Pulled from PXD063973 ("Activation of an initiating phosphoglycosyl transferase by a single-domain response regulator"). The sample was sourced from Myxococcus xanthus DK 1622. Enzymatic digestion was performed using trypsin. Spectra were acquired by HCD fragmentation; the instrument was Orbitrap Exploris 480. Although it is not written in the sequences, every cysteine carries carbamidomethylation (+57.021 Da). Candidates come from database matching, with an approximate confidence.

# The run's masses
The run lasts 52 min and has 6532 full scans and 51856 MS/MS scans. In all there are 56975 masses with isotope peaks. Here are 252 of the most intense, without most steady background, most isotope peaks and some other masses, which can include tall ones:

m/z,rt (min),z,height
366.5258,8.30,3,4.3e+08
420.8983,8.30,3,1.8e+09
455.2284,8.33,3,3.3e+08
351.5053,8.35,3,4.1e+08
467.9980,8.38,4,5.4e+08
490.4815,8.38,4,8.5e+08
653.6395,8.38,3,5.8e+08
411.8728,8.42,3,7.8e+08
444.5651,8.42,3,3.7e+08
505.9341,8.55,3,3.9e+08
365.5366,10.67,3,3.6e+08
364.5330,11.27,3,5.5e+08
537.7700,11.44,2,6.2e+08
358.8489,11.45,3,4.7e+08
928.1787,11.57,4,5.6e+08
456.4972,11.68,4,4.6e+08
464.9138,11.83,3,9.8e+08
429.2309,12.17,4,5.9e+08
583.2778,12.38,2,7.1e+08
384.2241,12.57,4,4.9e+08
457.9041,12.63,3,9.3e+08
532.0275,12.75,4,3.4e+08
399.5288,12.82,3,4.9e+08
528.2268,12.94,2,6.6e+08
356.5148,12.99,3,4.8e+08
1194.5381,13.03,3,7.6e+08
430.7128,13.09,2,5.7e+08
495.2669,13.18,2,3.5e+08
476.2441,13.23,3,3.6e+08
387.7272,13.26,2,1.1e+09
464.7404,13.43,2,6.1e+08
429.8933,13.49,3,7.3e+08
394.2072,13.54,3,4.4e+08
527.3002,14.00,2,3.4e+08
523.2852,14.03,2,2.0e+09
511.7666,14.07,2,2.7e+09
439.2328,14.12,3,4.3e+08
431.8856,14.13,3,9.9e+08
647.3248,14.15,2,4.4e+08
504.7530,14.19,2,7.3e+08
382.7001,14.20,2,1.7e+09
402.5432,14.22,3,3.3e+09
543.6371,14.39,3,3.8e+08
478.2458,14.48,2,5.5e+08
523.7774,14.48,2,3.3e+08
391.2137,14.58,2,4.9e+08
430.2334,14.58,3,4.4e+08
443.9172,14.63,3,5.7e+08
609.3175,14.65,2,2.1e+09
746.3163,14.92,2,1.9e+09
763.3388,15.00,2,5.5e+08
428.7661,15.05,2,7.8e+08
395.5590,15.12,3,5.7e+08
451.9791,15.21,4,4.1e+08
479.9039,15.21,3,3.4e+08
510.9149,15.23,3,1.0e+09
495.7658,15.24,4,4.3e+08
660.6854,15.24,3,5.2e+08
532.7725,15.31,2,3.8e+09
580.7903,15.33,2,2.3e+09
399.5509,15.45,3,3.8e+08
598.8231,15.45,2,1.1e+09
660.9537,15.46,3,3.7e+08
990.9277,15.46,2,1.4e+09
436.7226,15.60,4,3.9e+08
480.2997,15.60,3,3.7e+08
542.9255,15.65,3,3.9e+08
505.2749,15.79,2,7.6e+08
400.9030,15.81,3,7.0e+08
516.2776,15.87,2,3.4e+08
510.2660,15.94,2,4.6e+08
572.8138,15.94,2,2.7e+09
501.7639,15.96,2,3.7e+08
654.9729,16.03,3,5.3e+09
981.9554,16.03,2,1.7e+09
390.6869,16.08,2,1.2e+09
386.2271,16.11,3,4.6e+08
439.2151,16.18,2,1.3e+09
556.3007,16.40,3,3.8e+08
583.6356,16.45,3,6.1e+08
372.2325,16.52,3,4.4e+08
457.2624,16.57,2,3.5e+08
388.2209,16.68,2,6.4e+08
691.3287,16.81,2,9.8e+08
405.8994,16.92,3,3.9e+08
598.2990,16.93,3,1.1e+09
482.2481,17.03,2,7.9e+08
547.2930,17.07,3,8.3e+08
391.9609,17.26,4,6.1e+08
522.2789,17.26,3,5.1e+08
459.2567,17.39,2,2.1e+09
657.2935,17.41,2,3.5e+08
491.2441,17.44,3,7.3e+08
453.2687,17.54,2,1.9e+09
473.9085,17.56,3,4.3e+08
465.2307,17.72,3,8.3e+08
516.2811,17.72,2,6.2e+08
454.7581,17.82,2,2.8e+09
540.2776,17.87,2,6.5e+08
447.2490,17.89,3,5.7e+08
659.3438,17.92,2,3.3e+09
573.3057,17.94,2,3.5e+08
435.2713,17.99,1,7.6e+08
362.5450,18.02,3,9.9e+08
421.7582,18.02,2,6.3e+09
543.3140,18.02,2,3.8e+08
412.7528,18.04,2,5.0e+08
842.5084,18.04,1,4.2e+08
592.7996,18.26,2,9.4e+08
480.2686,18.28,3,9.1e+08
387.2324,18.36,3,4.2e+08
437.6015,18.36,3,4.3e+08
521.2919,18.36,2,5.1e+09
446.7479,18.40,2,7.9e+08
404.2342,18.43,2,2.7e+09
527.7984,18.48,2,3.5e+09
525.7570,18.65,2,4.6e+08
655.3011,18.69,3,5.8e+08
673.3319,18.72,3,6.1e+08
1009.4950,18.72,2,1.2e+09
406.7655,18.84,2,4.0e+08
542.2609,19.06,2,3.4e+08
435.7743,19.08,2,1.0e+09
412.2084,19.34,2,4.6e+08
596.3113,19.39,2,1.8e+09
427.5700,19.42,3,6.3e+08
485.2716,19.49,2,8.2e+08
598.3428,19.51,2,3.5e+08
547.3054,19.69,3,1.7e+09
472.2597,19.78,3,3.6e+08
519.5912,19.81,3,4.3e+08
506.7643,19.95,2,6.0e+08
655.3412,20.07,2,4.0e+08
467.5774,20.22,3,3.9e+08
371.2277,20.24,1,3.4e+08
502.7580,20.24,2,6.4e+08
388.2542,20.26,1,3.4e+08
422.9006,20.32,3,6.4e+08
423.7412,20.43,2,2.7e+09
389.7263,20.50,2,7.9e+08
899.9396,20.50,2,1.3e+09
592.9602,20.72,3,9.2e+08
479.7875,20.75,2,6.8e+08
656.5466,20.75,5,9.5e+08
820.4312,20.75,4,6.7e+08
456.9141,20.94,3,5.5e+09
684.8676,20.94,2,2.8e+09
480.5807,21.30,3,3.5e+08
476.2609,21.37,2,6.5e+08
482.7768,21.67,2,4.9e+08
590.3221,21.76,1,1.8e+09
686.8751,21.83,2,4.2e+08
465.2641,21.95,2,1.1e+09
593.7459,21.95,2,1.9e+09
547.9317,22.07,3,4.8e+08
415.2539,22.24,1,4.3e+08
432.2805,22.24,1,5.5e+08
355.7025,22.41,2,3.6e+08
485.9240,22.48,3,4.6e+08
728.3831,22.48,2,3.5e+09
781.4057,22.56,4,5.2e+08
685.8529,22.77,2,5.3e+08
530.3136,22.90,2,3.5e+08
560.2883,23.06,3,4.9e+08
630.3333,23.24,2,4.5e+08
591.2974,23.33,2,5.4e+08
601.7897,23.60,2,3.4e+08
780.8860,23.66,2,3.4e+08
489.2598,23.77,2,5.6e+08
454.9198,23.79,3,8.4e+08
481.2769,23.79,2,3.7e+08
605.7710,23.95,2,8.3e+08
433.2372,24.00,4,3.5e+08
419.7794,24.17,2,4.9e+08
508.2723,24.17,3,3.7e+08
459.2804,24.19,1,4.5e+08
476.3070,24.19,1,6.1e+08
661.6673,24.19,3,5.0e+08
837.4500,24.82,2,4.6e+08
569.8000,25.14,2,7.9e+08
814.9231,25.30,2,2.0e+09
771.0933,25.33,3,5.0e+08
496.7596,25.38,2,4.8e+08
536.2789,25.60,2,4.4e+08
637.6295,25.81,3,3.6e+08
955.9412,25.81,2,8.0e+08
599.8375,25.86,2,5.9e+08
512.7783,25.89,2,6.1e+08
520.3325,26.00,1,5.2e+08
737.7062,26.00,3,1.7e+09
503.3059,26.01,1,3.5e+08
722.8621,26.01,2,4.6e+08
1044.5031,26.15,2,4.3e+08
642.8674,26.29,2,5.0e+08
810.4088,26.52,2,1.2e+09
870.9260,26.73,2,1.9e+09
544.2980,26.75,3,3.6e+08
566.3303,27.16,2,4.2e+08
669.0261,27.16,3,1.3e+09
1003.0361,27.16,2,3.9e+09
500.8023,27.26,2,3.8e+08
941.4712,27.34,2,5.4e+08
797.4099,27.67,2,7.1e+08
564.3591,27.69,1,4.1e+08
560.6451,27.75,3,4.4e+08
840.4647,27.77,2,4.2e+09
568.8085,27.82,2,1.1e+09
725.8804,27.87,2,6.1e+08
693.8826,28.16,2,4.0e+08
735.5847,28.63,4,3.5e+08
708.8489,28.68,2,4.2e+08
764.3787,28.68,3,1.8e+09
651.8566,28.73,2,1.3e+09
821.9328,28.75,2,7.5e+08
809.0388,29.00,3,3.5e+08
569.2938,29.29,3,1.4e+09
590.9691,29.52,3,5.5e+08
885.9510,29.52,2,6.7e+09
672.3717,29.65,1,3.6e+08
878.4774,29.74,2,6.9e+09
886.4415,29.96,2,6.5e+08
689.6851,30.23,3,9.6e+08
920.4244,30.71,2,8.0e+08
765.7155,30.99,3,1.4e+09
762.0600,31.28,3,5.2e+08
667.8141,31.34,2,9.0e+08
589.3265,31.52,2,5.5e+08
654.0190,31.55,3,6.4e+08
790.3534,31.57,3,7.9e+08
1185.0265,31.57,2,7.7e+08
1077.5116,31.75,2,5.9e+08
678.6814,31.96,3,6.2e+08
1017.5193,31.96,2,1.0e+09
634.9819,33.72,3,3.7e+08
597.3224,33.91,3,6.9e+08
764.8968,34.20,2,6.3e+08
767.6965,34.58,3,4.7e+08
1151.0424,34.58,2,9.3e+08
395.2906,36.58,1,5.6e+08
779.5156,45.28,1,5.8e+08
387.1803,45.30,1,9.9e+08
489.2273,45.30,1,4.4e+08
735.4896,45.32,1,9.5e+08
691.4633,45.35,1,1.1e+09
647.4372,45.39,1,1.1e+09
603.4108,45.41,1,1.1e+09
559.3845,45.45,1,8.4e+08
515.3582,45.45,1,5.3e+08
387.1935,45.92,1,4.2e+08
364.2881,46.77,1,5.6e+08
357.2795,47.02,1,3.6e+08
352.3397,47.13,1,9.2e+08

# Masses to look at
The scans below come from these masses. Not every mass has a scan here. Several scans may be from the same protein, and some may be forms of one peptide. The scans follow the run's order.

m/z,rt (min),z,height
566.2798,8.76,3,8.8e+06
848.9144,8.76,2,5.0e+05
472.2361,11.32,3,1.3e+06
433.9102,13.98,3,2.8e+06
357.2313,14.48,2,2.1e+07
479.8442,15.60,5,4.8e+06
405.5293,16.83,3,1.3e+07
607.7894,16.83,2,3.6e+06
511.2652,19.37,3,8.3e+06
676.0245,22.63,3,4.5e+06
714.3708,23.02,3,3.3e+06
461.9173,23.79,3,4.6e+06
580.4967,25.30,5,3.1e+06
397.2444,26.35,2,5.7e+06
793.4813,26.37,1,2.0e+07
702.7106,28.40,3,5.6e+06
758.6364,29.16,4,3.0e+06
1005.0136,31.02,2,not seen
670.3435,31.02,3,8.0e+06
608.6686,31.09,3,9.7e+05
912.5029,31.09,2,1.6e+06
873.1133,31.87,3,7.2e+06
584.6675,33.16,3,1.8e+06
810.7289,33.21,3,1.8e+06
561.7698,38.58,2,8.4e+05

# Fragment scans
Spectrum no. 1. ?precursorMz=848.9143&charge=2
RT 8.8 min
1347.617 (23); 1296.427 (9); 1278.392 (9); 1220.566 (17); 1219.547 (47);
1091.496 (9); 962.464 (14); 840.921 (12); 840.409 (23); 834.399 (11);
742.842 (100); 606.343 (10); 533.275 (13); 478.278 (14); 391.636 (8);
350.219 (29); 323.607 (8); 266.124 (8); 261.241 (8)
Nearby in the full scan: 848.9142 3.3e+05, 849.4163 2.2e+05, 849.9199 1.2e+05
Candidate sequences:
#1 LVHQGAEGASVDEGTAR | 90%
From: FHA domain protein (MXAN_2001, Q1DAT7)
Peak labels: 266.124 internal HQ; 350.219 b3; 478.278 b4; 533.275 y5; 606.343 b6; 742.842 y15^2; 834.399 y8; 840.409 precursor-17^2; 962.464 y10; 1091.496 y11; 1219.547 y13; 1347.617 y14

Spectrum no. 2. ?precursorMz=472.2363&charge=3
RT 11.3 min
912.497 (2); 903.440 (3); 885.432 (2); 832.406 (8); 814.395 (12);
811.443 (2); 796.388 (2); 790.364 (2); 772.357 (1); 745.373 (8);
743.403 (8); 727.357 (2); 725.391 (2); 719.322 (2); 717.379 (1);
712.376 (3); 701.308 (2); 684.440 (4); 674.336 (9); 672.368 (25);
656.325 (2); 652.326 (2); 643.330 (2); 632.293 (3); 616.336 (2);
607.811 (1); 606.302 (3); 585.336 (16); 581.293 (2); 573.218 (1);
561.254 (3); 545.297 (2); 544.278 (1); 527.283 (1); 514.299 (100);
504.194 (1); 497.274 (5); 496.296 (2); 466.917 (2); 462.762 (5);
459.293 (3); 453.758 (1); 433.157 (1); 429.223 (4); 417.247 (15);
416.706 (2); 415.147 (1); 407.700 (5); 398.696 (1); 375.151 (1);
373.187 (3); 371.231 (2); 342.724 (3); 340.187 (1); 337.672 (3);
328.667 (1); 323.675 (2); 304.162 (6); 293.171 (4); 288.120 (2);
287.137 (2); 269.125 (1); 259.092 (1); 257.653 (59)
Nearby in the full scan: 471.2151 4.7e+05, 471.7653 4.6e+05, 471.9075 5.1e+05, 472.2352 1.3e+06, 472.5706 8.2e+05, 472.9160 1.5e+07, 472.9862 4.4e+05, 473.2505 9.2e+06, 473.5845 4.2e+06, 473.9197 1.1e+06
Candidate sequences:
#1 AEGSSATVDTHIAR | 90%
From: Universal stress family protein (MXAN_5113, Q1D256)
Peak labels: 496.296 y4; 607.811 y12^2; 712.376 y6; 811.443 y7; 912.497 y8

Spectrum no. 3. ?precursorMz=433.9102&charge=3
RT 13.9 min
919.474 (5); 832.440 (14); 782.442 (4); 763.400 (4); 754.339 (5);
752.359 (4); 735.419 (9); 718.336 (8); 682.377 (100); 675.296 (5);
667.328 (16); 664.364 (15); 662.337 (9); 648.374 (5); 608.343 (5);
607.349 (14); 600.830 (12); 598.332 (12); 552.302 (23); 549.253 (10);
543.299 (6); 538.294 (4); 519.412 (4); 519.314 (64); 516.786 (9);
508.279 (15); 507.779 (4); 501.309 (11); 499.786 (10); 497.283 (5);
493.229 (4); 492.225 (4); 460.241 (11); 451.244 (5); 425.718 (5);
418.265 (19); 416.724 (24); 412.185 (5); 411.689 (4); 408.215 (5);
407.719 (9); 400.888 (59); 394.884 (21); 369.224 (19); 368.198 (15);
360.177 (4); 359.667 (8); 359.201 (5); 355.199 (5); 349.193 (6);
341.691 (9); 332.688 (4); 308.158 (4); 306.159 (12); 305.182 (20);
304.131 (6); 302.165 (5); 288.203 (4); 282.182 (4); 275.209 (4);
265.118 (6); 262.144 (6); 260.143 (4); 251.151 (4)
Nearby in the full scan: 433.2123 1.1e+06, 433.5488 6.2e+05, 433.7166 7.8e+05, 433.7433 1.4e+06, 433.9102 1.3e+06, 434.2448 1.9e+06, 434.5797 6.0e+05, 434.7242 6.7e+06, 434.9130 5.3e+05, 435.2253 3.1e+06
Candidate sequences:
#1 VPALSPHTQPPR | 99%
From: Monooxygenase subunit (MXAN_3122, Q1D7P8)
Peak labels: 282.182 internal PAL; 368.198 y6^2; 369.224 y3; 400.888 y11^3; 407.719 y7-18^2; 408.215 y7-17^2; 416.724 y7^2; 460.241 y8^2; 497.283 y4; 507.779 y9-18^2; 516.786 y9^2; 543.299 y10-18^2; 552.302 y10^2; 598.332 y5; 600.830 y11^2; 832.440 y7; 919.474 y8
Likely also present: DAYTLSAK, charge 2, m/z 434.72; its peaks: 305.182 y3; 418.265 y4; 519.314 y5; 682.377 y6

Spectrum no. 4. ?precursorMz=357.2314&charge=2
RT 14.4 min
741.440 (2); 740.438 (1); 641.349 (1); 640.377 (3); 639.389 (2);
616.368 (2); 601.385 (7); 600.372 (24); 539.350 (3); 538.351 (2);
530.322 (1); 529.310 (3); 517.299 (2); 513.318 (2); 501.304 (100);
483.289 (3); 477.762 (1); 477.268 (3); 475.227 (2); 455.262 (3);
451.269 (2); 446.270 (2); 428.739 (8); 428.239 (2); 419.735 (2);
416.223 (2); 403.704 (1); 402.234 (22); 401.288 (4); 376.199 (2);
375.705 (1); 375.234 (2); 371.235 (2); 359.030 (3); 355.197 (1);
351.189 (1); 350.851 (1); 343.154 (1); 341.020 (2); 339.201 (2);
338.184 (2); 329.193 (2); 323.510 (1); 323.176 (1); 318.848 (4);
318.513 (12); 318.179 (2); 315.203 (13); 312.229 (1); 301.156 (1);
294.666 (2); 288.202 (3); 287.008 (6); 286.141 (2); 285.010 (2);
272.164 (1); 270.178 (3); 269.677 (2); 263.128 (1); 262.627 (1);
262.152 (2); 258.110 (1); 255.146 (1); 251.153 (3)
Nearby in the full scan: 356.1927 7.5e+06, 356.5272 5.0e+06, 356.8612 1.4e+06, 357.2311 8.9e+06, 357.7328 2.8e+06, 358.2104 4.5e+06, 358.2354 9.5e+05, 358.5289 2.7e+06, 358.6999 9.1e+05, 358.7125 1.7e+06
Candidate sequences:
#1 LVVSAPK | 25%
#2 LVVASPK | 10%
The fragments do not clearly separate these candidates.
From: Large ribosomal subunit protein bL34 (rpmH, Q1CVF8), if the peptide is right
Peak labels, assuming the first: 251.153 y5^2; 312.229 b3; 315.203 y3; 355.197 internal VSAP; 402.234 y4; 483.289 y5-18; 501.304 y5; 600.372 y6

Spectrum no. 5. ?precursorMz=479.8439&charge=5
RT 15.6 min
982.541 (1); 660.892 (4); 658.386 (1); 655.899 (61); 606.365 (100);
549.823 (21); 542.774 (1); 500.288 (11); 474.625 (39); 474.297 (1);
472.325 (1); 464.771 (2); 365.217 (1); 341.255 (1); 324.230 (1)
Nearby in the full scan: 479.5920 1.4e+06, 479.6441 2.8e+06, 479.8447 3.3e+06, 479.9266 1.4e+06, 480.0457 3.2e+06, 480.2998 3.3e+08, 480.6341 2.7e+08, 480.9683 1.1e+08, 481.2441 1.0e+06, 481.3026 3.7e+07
Candidate sequences: no peptide assigned

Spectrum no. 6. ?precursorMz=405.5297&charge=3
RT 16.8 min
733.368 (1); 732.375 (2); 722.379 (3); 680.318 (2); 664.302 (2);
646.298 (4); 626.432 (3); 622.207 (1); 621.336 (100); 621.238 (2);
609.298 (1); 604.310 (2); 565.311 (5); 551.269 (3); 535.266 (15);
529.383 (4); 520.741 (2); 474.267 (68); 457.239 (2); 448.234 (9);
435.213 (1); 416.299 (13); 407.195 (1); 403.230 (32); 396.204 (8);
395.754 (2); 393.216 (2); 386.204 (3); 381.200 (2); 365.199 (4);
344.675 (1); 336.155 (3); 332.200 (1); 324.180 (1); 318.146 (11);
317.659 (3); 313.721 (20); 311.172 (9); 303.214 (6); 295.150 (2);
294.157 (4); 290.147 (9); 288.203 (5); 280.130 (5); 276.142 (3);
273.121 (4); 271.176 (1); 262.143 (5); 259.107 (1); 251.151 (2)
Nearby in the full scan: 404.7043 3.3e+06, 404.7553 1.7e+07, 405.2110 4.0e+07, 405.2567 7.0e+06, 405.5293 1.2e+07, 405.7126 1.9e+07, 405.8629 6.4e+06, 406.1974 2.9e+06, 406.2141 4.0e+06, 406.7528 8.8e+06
Candidate sequences:
#1 GVHAWESCLR | 90%
From: Ser/Thr protein phosphatase family protein (MXAN_6105, Q1CZD3)
Peak labels: 271.176 y2-17; 276.142 b5^2; 288.203 y2; 294.157 b3; 365.199 b4; 448.234 y3; 520.741 b9^2; 535.266 y4; 551.269 b5; 646.298 y5-18; 664.302 y5; 680.318 b6

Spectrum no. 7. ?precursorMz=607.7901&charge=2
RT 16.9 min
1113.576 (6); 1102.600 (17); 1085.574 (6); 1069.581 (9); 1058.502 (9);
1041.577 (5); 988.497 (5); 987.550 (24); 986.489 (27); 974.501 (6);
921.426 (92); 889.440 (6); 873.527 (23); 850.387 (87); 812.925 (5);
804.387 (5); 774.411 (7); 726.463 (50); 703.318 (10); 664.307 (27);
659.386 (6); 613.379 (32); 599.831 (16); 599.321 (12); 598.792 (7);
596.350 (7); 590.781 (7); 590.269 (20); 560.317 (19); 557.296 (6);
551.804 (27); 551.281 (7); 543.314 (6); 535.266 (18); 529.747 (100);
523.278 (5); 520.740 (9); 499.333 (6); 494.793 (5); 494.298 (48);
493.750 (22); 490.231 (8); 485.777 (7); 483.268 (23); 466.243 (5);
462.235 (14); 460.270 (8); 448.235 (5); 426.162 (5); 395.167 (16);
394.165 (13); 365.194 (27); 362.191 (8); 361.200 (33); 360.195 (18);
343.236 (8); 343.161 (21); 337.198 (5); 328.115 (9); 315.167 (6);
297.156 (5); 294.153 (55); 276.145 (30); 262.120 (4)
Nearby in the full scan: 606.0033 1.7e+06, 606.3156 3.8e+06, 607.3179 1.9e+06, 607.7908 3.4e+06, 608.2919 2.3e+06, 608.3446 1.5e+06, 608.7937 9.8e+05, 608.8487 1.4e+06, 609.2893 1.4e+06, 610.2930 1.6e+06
Same neutral mass as scan 6, in a different charge state and at about the same time. Shared peaks include that scan's b3, b4, b5, b5^2, b9^2, y3, y4 and y5.
Candidate sequences:
#1 GVHAWESCLR | 99%
From: Ser/Thr protein phosphatase family protein (MXAN_6105, Q1CZD3)
Peak labels: 276.145 b5^2; 294.153 b3; 337.198 a4; 365.194 b4; 448.235 y3; 520.740 b9^2; 523.278 a5; 529.747 y8^2; 535.266 y4; 551.281 b5; 598.792 precursor-18^2; 664.307 y5; 850.387 y6; 921.426 y7; 1058.502 y8
Likely also present: LDNFINRPVK, charge 2, m/z 608.35; its peaks: 343.161 b3; 343.236 y3; 490.231 b4; 499.333 y4; 613.379 y5; 726.463 y6; 873.527 y7; 1069.581 b9; 1102.600 y9

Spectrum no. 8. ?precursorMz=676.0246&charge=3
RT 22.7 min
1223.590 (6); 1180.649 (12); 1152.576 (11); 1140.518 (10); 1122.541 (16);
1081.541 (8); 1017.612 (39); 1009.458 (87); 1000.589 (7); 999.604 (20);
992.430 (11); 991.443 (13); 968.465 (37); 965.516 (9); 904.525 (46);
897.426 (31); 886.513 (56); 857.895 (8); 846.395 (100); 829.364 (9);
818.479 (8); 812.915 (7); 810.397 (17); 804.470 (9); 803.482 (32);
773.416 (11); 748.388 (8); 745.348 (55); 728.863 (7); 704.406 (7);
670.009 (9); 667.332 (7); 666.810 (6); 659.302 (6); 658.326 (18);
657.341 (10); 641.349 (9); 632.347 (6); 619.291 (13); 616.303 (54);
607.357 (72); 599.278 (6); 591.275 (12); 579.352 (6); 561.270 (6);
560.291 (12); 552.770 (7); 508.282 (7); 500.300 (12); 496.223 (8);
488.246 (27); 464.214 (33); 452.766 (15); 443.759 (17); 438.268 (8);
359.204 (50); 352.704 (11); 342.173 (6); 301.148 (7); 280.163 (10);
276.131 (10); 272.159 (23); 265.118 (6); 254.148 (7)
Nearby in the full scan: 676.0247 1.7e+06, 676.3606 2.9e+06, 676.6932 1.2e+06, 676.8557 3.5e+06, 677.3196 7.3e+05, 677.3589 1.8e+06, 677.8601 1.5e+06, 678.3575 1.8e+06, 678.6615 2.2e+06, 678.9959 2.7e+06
Candidate sequences:
#1 LLSHGVPVTIYTEQEPSR | 99%
From: Monooxygenase subunit (MXAN_3122, Q1D7P8)
Peak labels: 254.148 internal GVP; 265.118 internal YT; 342.173 y3-17; 352.704 b7^2; 359.204 y3; 443.759 b9-18^2; 452.766 b9^2; 488.246 y4; 496.223 y8-18^2; 500.300 b10-18^2; 508.282 b5; 552.770 y9-18^2; 599.278 y5-17; 607.357 b6; 616.303 y5; 704.406 b7; 745.348 y6; 803.482 b8; 829.364 y7-17; 846.395 y7; 886.513 b9-18; 904.525 b9; 991.443 y8-18; 992.430 y8-17; 999.604 b10-18; 1009.458 y8; 1017.612 b10; 1122.541 y9; 1223.590 y10
Likely also present: SLALASGADGYISK, charge 2, m/z 676.86; its peaks: 272.159 b3; 810.397 y8; 897.426 y9; 968.465 y10

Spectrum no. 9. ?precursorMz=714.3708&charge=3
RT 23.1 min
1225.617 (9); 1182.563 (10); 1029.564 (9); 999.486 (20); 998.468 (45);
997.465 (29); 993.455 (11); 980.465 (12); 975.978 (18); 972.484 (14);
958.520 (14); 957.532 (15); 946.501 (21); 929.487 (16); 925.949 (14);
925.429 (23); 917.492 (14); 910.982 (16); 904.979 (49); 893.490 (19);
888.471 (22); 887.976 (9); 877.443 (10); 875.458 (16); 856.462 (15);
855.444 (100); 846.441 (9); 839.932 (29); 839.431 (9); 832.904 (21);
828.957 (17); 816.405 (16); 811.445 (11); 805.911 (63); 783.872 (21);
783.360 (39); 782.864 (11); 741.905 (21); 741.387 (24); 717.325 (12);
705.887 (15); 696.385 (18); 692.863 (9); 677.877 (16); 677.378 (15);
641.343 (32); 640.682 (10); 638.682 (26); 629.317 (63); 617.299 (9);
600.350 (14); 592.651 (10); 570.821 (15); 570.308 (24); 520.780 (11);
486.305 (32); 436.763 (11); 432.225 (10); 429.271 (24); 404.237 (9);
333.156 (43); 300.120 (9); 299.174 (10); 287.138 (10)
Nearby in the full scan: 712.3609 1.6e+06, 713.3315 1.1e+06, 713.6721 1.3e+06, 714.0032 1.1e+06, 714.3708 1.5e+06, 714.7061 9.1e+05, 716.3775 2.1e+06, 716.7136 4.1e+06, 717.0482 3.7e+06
Candidate sequences:
#1 FGQVVEQVDVPRDADTPIR | 90%
From: Soluble pyridine nucleotide transhydrogenase (sthA, Q1D9P2)
Peak labels: 333.156 b3; 432.225 b4; 486.305 y4; 520.780 y9^2; 570.308 y10^2; 741.387 y13^2; 805.911 y14^2; 846.441 y15-18^2; 855.444 y15^2; 904.979 y16^2

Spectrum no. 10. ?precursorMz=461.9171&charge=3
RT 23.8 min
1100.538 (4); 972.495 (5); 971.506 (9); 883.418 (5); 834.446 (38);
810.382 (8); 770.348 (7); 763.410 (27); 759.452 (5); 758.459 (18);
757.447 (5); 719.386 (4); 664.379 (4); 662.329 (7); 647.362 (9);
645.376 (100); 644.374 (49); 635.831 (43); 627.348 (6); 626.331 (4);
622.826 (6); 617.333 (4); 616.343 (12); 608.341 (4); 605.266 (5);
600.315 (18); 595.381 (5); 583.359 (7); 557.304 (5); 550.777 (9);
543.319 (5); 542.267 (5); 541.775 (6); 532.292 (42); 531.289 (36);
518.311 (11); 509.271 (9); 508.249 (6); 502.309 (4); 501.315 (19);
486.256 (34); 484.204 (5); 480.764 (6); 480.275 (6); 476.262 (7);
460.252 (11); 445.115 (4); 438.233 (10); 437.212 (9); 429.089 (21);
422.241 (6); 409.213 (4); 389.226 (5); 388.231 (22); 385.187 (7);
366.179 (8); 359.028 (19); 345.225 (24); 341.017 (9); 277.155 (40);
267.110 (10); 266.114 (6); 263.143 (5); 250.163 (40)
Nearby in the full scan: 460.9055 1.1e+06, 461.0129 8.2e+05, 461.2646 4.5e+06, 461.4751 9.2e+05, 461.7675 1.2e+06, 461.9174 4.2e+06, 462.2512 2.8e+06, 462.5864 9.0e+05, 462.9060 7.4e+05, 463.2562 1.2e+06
Candidate sequences:
#1 IAVEHAFDLGGVR | 99%
From: Soluble pyridine nucleotide transhydrogenase (sthA, Q1D9P2)
Peak labels: 366.179 internal VEH; 388.231 y4; 409.213 y8-17^2; 437.212 internal AVEH; 486.256 y9^2; 501.315 y5; 532.292 b5-18; 541.775 y10-18^2; 542.267 y10-17^2; 550.777 y10^2; 600.315 y11^2; 616.343 y6; 635.831 y12^2; 763.410 y7; 834.446 y8; 971.506 y9; 1100.538 y10

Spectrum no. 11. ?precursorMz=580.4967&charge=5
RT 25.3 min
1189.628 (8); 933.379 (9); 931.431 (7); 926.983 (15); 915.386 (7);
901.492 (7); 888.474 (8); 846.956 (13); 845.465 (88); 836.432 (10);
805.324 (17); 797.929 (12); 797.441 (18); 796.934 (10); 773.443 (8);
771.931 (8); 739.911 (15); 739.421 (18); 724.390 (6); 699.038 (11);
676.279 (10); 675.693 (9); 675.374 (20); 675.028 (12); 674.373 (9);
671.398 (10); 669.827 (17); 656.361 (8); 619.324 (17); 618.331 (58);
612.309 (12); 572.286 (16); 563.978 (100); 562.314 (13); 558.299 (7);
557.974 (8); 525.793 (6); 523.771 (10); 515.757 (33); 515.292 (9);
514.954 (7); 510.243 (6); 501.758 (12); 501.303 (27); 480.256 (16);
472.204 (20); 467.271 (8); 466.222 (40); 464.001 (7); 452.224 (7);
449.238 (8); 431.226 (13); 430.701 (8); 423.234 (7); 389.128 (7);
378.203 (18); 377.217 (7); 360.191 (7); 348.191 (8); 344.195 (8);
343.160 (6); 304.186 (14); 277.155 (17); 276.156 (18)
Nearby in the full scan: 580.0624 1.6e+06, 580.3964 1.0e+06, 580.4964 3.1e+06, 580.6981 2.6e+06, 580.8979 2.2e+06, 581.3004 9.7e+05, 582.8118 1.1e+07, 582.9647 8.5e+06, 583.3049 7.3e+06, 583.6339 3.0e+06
Candidate sequences: unknown

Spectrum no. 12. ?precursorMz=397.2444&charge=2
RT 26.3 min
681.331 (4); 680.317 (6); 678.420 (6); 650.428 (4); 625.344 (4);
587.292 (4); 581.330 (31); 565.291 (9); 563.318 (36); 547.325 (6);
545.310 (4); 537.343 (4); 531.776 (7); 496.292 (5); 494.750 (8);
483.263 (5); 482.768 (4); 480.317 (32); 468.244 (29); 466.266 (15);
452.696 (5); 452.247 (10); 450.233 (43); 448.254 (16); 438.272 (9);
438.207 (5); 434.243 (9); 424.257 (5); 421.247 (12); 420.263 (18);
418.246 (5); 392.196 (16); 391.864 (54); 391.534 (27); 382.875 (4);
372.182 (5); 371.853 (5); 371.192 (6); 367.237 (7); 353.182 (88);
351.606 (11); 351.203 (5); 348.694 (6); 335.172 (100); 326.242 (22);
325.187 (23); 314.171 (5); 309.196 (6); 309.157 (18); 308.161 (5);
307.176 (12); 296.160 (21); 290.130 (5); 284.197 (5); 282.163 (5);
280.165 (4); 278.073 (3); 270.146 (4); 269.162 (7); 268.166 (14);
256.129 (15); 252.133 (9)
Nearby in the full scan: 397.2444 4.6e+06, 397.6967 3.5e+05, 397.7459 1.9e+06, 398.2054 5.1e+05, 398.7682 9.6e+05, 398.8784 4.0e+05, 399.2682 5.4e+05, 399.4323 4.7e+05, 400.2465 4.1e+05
Candidate sequences:
#1 VILPGPTP | 99%
From: Ser/Thr protein phosphatase family protein (MXAN_6105, Q1CZD3)
Peak labels: 252.133 internal PGP; 256.129 internal GPT; 268.166 internal LPG; 296.160 y3-18; 314.171 y3; 326.242 b3; 353.182 y4-18; 371.192 y4; 450.233 y5-18; 468.244 y5; 480.317 b5; 563.318 y6-18; 581.330 y6; 678.420 b7

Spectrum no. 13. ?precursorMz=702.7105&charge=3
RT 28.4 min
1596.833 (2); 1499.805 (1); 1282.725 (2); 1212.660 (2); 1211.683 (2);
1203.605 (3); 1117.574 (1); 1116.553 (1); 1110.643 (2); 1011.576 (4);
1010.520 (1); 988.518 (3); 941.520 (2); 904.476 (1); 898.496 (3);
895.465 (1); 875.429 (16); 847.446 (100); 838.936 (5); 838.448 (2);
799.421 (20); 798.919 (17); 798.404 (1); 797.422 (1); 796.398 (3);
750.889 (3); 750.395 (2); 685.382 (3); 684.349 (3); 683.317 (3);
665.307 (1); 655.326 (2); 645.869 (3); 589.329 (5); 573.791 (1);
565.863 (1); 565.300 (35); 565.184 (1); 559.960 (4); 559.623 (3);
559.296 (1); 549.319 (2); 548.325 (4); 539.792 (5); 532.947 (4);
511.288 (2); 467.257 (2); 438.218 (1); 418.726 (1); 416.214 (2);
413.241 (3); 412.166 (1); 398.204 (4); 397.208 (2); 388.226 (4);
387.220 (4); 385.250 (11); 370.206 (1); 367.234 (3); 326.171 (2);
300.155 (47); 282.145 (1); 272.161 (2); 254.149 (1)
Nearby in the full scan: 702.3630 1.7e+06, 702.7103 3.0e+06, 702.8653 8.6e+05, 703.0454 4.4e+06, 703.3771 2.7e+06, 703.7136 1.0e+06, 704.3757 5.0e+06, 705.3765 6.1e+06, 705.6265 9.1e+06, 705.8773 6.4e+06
Candidate sequences:
#1 LDALPPGCATVLVNHYPLR | 99%
From: Ser/Thr protein phosphatase family protein (MXAN_6105, Q1CZD3)
Peak labels: 272.161 a3; 282.145 b3-18; 300.155 b3; 385.250 y3; 397.208 internal DALP; 412.166 internal PPGC; 413.241 b4; 548.325 y4; 589.329 b6-18; 685.382 y5; 750.395 y13^2; 798.919 y14^2; 799.421 y6; 838.448 y15-18^2; 838.936 y15-17^2; 847.446 y15^2; 895.465 y16-17^2; 898.496 y7; 988.518 y18-17^2; 1011.576 y8; 1110.643 y9; 1211.683 y10; 1282.725 y11; 1596.833 y14

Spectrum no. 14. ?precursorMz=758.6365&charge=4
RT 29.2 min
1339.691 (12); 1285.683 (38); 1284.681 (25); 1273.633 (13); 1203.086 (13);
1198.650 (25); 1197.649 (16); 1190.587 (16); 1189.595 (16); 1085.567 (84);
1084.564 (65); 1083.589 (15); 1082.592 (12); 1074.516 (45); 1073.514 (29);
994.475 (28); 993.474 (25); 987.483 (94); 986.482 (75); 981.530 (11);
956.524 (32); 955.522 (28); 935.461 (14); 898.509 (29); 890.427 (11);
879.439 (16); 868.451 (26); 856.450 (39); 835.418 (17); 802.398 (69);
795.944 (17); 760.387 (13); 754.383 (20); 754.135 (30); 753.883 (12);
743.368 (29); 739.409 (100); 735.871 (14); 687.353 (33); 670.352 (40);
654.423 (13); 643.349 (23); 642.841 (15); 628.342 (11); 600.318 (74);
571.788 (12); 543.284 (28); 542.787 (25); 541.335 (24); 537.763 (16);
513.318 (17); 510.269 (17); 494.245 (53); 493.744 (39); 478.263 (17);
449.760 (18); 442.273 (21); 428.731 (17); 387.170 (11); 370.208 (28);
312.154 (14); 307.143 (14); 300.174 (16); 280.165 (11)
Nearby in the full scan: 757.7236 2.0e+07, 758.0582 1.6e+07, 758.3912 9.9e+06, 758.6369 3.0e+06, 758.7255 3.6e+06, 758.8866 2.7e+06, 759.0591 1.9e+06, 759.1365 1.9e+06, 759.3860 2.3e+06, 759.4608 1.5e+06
Candidate sequences:
#1 QVIWVPGNHELWTMPSEQPQLKGEAR selected as M+1 | 55%
From: Ser/Thr protein phosphatase family protein (MXAN_6105, Q1CZD3), if the peptide is right
Peak labels: 300.174 y8^3; 449.760 y8^2; 510.269 b4-17; 543.284 y5-17; 571.788 b10-18^2; 628.342 b11-18^2; 670.352 y12^2; 735.871 y13^2; 753.883 precursor-18^4; 754.135 precursor-17^4; 754.383 precursor-17^4 iso1; 802.398 y21^3; 835.418 y22^3; 879.439 y15^2; 898.509 y8; 994.475 b17-17^2; 1203.086 y21^2; 1339.691 y12

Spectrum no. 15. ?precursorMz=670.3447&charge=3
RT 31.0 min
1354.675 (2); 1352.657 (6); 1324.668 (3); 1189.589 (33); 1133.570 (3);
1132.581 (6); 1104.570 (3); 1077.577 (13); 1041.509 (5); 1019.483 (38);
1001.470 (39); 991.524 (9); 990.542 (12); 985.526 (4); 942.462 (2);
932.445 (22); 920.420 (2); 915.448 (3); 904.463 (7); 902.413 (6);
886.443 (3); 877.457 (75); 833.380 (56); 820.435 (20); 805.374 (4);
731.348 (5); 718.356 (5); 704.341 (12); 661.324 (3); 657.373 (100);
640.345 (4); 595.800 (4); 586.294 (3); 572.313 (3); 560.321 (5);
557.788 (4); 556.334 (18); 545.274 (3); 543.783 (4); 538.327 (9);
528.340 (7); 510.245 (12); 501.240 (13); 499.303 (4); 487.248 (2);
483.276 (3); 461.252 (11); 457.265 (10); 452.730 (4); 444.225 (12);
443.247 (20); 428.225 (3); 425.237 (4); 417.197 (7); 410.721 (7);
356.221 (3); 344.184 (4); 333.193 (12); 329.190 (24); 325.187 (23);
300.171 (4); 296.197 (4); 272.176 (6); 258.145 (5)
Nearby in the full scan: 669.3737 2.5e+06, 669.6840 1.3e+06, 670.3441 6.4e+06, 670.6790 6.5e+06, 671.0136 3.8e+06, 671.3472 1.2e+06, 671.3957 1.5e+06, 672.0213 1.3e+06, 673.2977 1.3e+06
Candidate sequences:
#1 DGVRFEEVSLGYPVQWK | 99%
From: Ser/Thr protein phosphatase family protein (MXAN_6105, Q1CZD3)
Peak labels: 258.145 internal SLG; 325.187 internal PVQ; 329.190 y5^2; 333.193 y2; 410.721 y6^2; 417.197 b7^2; 428.225 b4; 444.225 y3-17; 461.252 y3; 501.240 b9-18^2; 510.245 b9^2; 557.788 b10-18^2; 560.321 y4; 586.294 b11-18^2; 640.345 y5-17; 657.373 y5; 704.341 b6; 820.435 y6; 833.380 b7; 877.457 y7; 932.445 b8; 990.542 y8; 1001.470 b9-18; 1019.483 b9; 1077.577 y9; 1189.589 b11; 1352.657 b12

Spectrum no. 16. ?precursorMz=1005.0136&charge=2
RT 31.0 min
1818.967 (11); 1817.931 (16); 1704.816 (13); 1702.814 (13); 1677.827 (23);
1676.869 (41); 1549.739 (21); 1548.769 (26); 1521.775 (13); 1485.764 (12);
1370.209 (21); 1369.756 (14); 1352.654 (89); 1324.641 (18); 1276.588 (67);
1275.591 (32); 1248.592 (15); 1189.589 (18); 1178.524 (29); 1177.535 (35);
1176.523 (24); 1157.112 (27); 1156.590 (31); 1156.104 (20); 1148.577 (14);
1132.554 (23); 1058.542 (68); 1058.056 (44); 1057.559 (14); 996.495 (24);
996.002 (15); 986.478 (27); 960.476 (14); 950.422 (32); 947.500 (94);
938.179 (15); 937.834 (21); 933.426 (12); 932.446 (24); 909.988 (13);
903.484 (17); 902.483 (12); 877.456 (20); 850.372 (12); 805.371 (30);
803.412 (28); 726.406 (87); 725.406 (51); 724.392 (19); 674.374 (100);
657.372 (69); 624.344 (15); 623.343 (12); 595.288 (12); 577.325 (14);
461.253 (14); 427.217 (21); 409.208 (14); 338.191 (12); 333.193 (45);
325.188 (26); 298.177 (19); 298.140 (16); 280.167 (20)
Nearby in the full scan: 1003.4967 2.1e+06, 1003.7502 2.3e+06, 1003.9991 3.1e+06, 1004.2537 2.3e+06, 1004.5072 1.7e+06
The same neutral mass as scan 15, in a different charge state and at about the same time. The peaks in common include scan 15's b8, b11, b12, y2, y3, y5 and y7.
Candidate sequences:
#1 DGVRFEEVSLGYPVQWK | 90%
From: Ser/Thr protein phosphatase family protein (MXAN_6105, Q1CZD3)
Peak labels: 325.188 internal PVQ; 333.193 y2; 461.253 y3; 595.288 b11^2; 657.372 y5; 803.412 y6-17; 877.456 y7; 909.988 y15-18^2; 932.446 b8; 947.500 y16^2; 996.002 precursor-18^2; 996.495 precursor-17^2; 1132.554 b10; 1189.589 b11; 1352.654 b12; 1548.769 b14; 1818.967 y15-18
Likely also present: RSDTPEYTPEVPVTEPVPEAPAQEASAFLVEPPPAHR, charge 4, m/z 1003.50; its peaks: 577.325 y5; 674.374 y6; 902.483 y8; 950.422 b8; 1176.523 b10; 1275.591 b11

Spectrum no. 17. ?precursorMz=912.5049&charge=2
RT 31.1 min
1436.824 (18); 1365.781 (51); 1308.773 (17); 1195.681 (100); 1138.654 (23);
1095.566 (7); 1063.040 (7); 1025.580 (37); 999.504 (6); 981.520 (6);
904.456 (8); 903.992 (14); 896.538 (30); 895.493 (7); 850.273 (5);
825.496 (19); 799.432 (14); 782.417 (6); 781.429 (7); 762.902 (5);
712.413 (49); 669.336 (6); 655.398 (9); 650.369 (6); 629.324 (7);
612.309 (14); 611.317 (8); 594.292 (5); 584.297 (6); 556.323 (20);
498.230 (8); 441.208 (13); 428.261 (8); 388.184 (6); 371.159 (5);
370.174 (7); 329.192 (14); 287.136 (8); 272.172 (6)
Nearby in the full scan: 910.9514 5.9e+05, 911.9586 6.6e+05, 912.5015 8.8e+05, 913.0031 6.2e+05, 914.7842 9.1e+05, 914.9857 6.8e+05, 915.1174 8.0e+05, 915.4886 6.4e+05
Candidate sequences:
#1 TANTAGLGLEALGVQVGPR | 99%
From: Soluble pyridine nucleotide transhydrogenase (sthA, Q1D9P2)
Peak labels: 272.172 y2; 287.136 b3; 329.192 y3; 370.174 b4-18; 371.159 b4-17; 388.184 b4; 428.261 y4; 441.208 b5-18; 498.230 b6-18; 556.323 y5; 611.317 b7-18; 612.309 b7-17; 629.324 b7; 655.398 y6; 712.413 y7; 781.429 b9-18; 782.417 b9-17; 799.432 b9; 825.496 y8; 896.538 y9; 903.992 precursor-17^2; 999.504 b11; 1025.580 y10; 1095.566 b12-17; 1138.654 y11; 1195.681 y12; 1308.773 y13; 1365.781 y14; 1436.824 y15

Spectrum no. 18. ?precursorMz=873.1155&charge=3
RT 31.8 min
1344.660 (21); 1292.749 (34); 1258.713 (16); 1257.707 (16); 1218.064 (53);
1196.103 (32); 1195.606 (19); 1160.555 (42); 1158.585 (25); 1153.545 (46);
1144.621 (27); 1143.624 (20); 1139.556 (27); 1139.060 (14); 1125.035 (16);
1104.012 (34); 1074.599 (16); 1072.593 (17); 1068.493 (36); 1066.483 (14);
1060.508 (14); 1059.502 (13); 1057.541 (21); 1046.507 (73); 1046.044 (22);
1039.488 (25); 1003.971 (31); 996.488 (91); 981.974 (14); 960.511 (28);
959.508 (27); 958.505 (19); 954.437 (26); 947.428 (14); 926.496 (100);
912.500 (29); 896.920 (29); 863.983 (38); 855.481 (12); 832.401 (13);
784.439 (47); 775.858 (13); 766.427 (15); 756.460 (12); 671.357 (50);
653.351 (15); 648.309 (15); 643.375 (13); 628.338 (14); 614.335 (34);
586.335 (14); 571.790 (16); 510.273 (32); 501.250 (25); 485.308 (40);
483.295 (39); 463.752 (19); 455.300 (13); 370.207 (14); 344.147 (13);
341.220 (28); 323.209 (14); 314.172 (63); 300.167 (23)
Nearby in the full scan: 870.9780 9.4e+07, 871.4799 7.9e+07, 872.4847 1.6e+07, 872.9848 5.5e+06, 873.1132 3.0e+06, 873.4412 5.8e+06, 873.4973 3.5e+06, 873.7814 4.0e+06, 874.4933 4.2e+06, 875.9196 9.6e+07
Candidate sequences:
#1 QVIWVPGNHELWTMPSEQPQLK | 90%
From: Ser/Thr protein phosphatase family protein (MXAN_6105, Q1CZD3)
Peak labels: 323.209 b3-18; 341.220 b3; 463.752 y8^2; 485.308 y4; 510.273 b4-17; 571.790 b10-18^2; 628.338 b11-18^2; 648.309 internal PGNHEL; 926.496 y8; 996.488 y17^2; 1057.541 y9; 1139.060 y19^2; 1139.556 y19^2 iso1; 1158.585 y10; 1195.606 y20^2; 1196.103 y20^2 iso1; 1344.660 y11

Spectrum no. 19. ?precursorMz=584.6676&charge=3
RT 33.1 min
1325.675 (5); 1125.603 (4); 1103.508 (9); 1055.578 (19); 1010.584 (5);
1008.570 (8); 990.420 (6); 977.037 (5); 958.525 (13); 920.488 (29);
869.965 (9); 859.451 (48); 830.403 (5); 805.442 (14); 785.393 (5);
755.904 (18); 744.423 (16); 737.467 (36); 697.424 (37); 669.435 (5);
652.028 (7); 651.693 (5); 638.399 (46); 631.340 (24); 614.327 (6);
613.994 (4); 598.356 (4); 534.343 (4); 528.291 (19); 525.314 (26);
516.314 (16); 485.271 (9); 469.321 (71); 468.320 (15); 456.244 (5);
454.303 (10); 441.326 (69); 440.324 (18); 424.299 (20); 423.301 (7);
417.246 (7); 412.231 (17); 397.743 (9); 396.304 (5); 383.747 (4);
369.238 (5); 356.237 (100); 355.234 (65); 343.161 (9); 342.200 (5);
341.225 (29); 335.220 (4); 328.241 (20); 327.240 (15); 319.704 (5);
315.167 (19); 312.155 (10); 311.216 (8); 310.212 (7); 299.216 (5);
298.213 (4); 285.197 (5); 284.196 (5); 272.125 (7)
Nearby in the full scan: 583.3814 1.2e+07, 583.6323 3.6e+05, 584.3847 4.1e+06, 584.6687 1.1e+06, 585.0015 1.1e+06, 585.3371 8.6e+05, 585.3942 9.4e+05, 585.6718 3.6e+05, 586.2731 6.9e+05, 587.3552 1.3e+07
Candidate sequences:
#1 GGKLEVLPVDLDVLER | 98%
From: Monooxygenase subunit (MXAN_3122, Q1D7P8)
Peak labels: 310.212 internal VLP; 312.155 internal PVD; 342.200 internal LEV; 397.743 b8^2; 417.246 y3; 485.271 b5; 516.314 y4; 528.291 y9^2; 631.340 y5; 697.424 b7; 744.423 y6; 859.451 y7; 958.525 y8; 1008.570 b10; 1055.578 y9

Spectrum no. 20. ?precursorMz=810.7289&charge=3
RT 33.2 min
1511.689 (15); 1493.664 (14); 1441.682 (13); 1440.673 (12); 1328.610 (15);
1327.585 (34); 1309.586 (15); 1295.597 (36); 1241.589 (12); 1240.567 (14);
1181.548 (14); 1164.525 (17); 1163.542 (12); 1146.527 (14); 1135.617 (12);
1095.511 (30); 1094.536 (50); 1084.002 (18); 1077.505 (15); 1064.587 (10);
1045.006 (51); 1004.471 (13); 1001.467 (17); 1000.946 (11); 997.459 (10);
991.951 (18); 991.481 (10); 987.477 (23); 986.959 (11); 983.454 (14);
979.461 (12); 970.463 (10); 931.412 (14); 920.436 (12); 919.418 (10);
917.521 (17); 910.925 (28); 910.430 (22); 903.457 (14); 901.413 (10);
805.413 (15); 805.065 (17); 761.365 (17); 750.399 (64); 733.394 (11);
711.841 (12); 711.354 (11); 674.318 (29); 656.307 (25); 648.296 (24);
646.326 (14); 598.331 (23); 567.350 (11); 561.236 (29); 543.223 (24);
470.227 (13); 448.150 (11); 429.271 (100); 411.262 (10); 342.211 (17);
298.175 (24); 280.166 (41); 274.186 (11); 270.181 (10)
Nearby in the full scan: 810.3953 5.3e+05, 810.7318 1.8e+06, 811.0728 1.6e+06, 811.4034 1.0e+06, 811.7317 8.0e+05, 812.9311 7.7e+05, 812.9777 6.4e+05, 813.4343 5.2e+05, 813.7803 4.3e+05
Candidate sequences: unknown

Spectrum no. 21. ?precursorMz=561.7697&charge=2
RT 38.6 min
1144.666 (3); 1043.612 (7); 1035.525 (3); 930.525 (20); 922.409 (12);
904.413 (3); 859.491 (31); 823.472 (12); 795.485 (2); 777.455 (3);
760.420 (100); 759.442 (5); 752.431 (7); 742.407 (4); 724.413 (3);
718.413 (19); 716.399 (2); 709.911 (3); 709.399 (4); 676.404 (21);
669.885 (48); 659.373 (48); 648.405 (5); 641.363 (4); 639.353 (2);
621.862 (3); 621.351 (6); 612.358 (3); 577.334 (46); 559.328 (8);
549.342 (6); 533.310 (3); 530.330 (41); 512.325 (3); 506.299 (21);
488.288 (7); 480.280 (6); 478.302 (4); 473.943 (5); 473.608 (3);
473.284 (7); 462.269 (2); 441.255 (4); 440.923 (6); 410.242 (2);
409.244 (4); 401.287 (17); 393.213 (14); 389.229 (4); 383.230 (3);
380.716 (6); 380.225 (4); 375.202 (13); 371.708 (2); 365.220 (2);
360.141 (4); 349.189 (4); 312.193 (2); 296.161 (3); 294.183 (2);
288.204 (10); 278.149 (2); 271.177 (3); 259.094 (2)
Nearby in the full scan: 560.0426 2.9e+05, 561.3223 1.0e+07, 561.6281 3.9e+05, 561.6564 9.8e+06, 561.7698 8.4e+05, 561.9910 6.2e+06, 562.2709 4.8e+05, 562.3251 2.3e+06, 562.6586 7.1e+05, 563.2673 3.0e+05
Candidate sequences: unknown

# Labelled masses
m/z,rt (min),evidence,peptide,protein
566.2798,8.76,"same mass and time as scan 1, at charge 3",LVHQGAEGASVDEGTAR,FHA domain protein (Q1DAT7)
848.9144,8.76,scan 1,LVHQGAEGASVDEGTAR,FHA domain protein (Q1DAT7)
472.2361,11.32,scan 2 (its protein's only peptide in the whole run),AEGSSATVDTHIAR,Universal stress family protein (Q1D256) (rests on one peptide)
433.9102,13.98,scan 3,VPALSPHTQPPR,Monooxygenase subunit (Q1D7P8)
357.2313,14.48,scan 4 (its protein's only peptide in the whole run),LVVSAPK (only a guess),"rpmH, if the peptide is right (rests on one peptide)"
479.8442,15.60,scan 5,unlabelled,-
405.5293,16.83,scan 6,GVHAWESCLR,Ser/Thr protein phosphatase family protein (Q1CZD3)
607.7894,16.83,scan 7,GVHAWESCLR,Ser/Thr protein phosphatase family protein (Q1CZD3)
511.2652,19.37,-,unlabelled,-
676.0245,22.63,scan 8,LLSHGVPVTIYTEQEPSR,Monooxygenase subunit (Q1D7P8)
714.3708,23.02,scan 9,FGQVVEQVDVPRDADTPIR,sthA
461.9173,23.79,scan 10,IAVEHAFDLGGVR,sthA
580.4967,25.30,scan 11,unlabelled,-
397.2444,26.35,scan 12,VILPGPTP,Ser/Thr protein phosphatase family protein (Q1CZD3)
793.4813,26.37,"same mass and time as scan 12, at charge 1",VILPGPTP,Ser/Thr protein phosphatase family protein (Q1CZD3)
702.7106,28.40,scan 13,LDALPPGCATVLVNHYPLR,Ser/Thr protein phosphatase family protein (Q1CZD3)
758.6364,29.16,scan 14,QVIWVPGNHELWTMPSEQPQLKGEAR selected as M+1 (uncertain),"Ser/Thr protein phosphatase family protein (Q1CZD3), if the peptide is right"
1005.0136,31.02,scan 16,DGVRFEEVSLGYPVQWK,Ser/Thr protein phosphatase family protein (Q1CZD3)
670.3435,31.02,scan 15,DGVRFEEVSLGYPVQWK,Ser/Thr protein phosphatase family protein (Q1CZD3)
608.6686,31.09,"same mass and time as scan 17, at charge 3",TANTAGLGLEALGVQVGPR,sthA
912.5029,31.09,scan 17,TANTAGLGLEALGVQVGPR,sthA
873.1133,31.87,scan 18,QVIWVPGNHELWTMPSEQPQLK,Ser/Thr protein phosphatase family protein (Q1CZD3)
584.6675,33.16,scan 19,GGKLEVLPVDLDVLER,Monooxygenase subunit (Q1D7P8)
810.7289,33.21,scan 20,unlabelled,-
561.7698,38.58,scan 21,unlabelled,-

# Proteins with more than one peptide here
- Scans 3, 8 and 19: 3 peptides of Monooxygenase subunit (MXAN_3122, Q1D7P8). These scans cover residues 20-37, 116-131 and 155-166 of its 440 residues.
- Scans 6, 7, 12, 13, 15, 16 and 18: 5 peptides of Ser/Thr protein phosphatase family protein (MXAN_6105, Q1CZD3). These scans cover residues 57-78, 175-193, 240-256 and 259-276 of its 276 residues. Scan 14 may belong here too.
- Scans 9, 10 and 17: 3 peptides of Soluble pyridine nucleotide transhydrogenase (sthA, Q1D9P2). These scans cover residues 234-252, 273-291 and 329-341 of its 467 residues.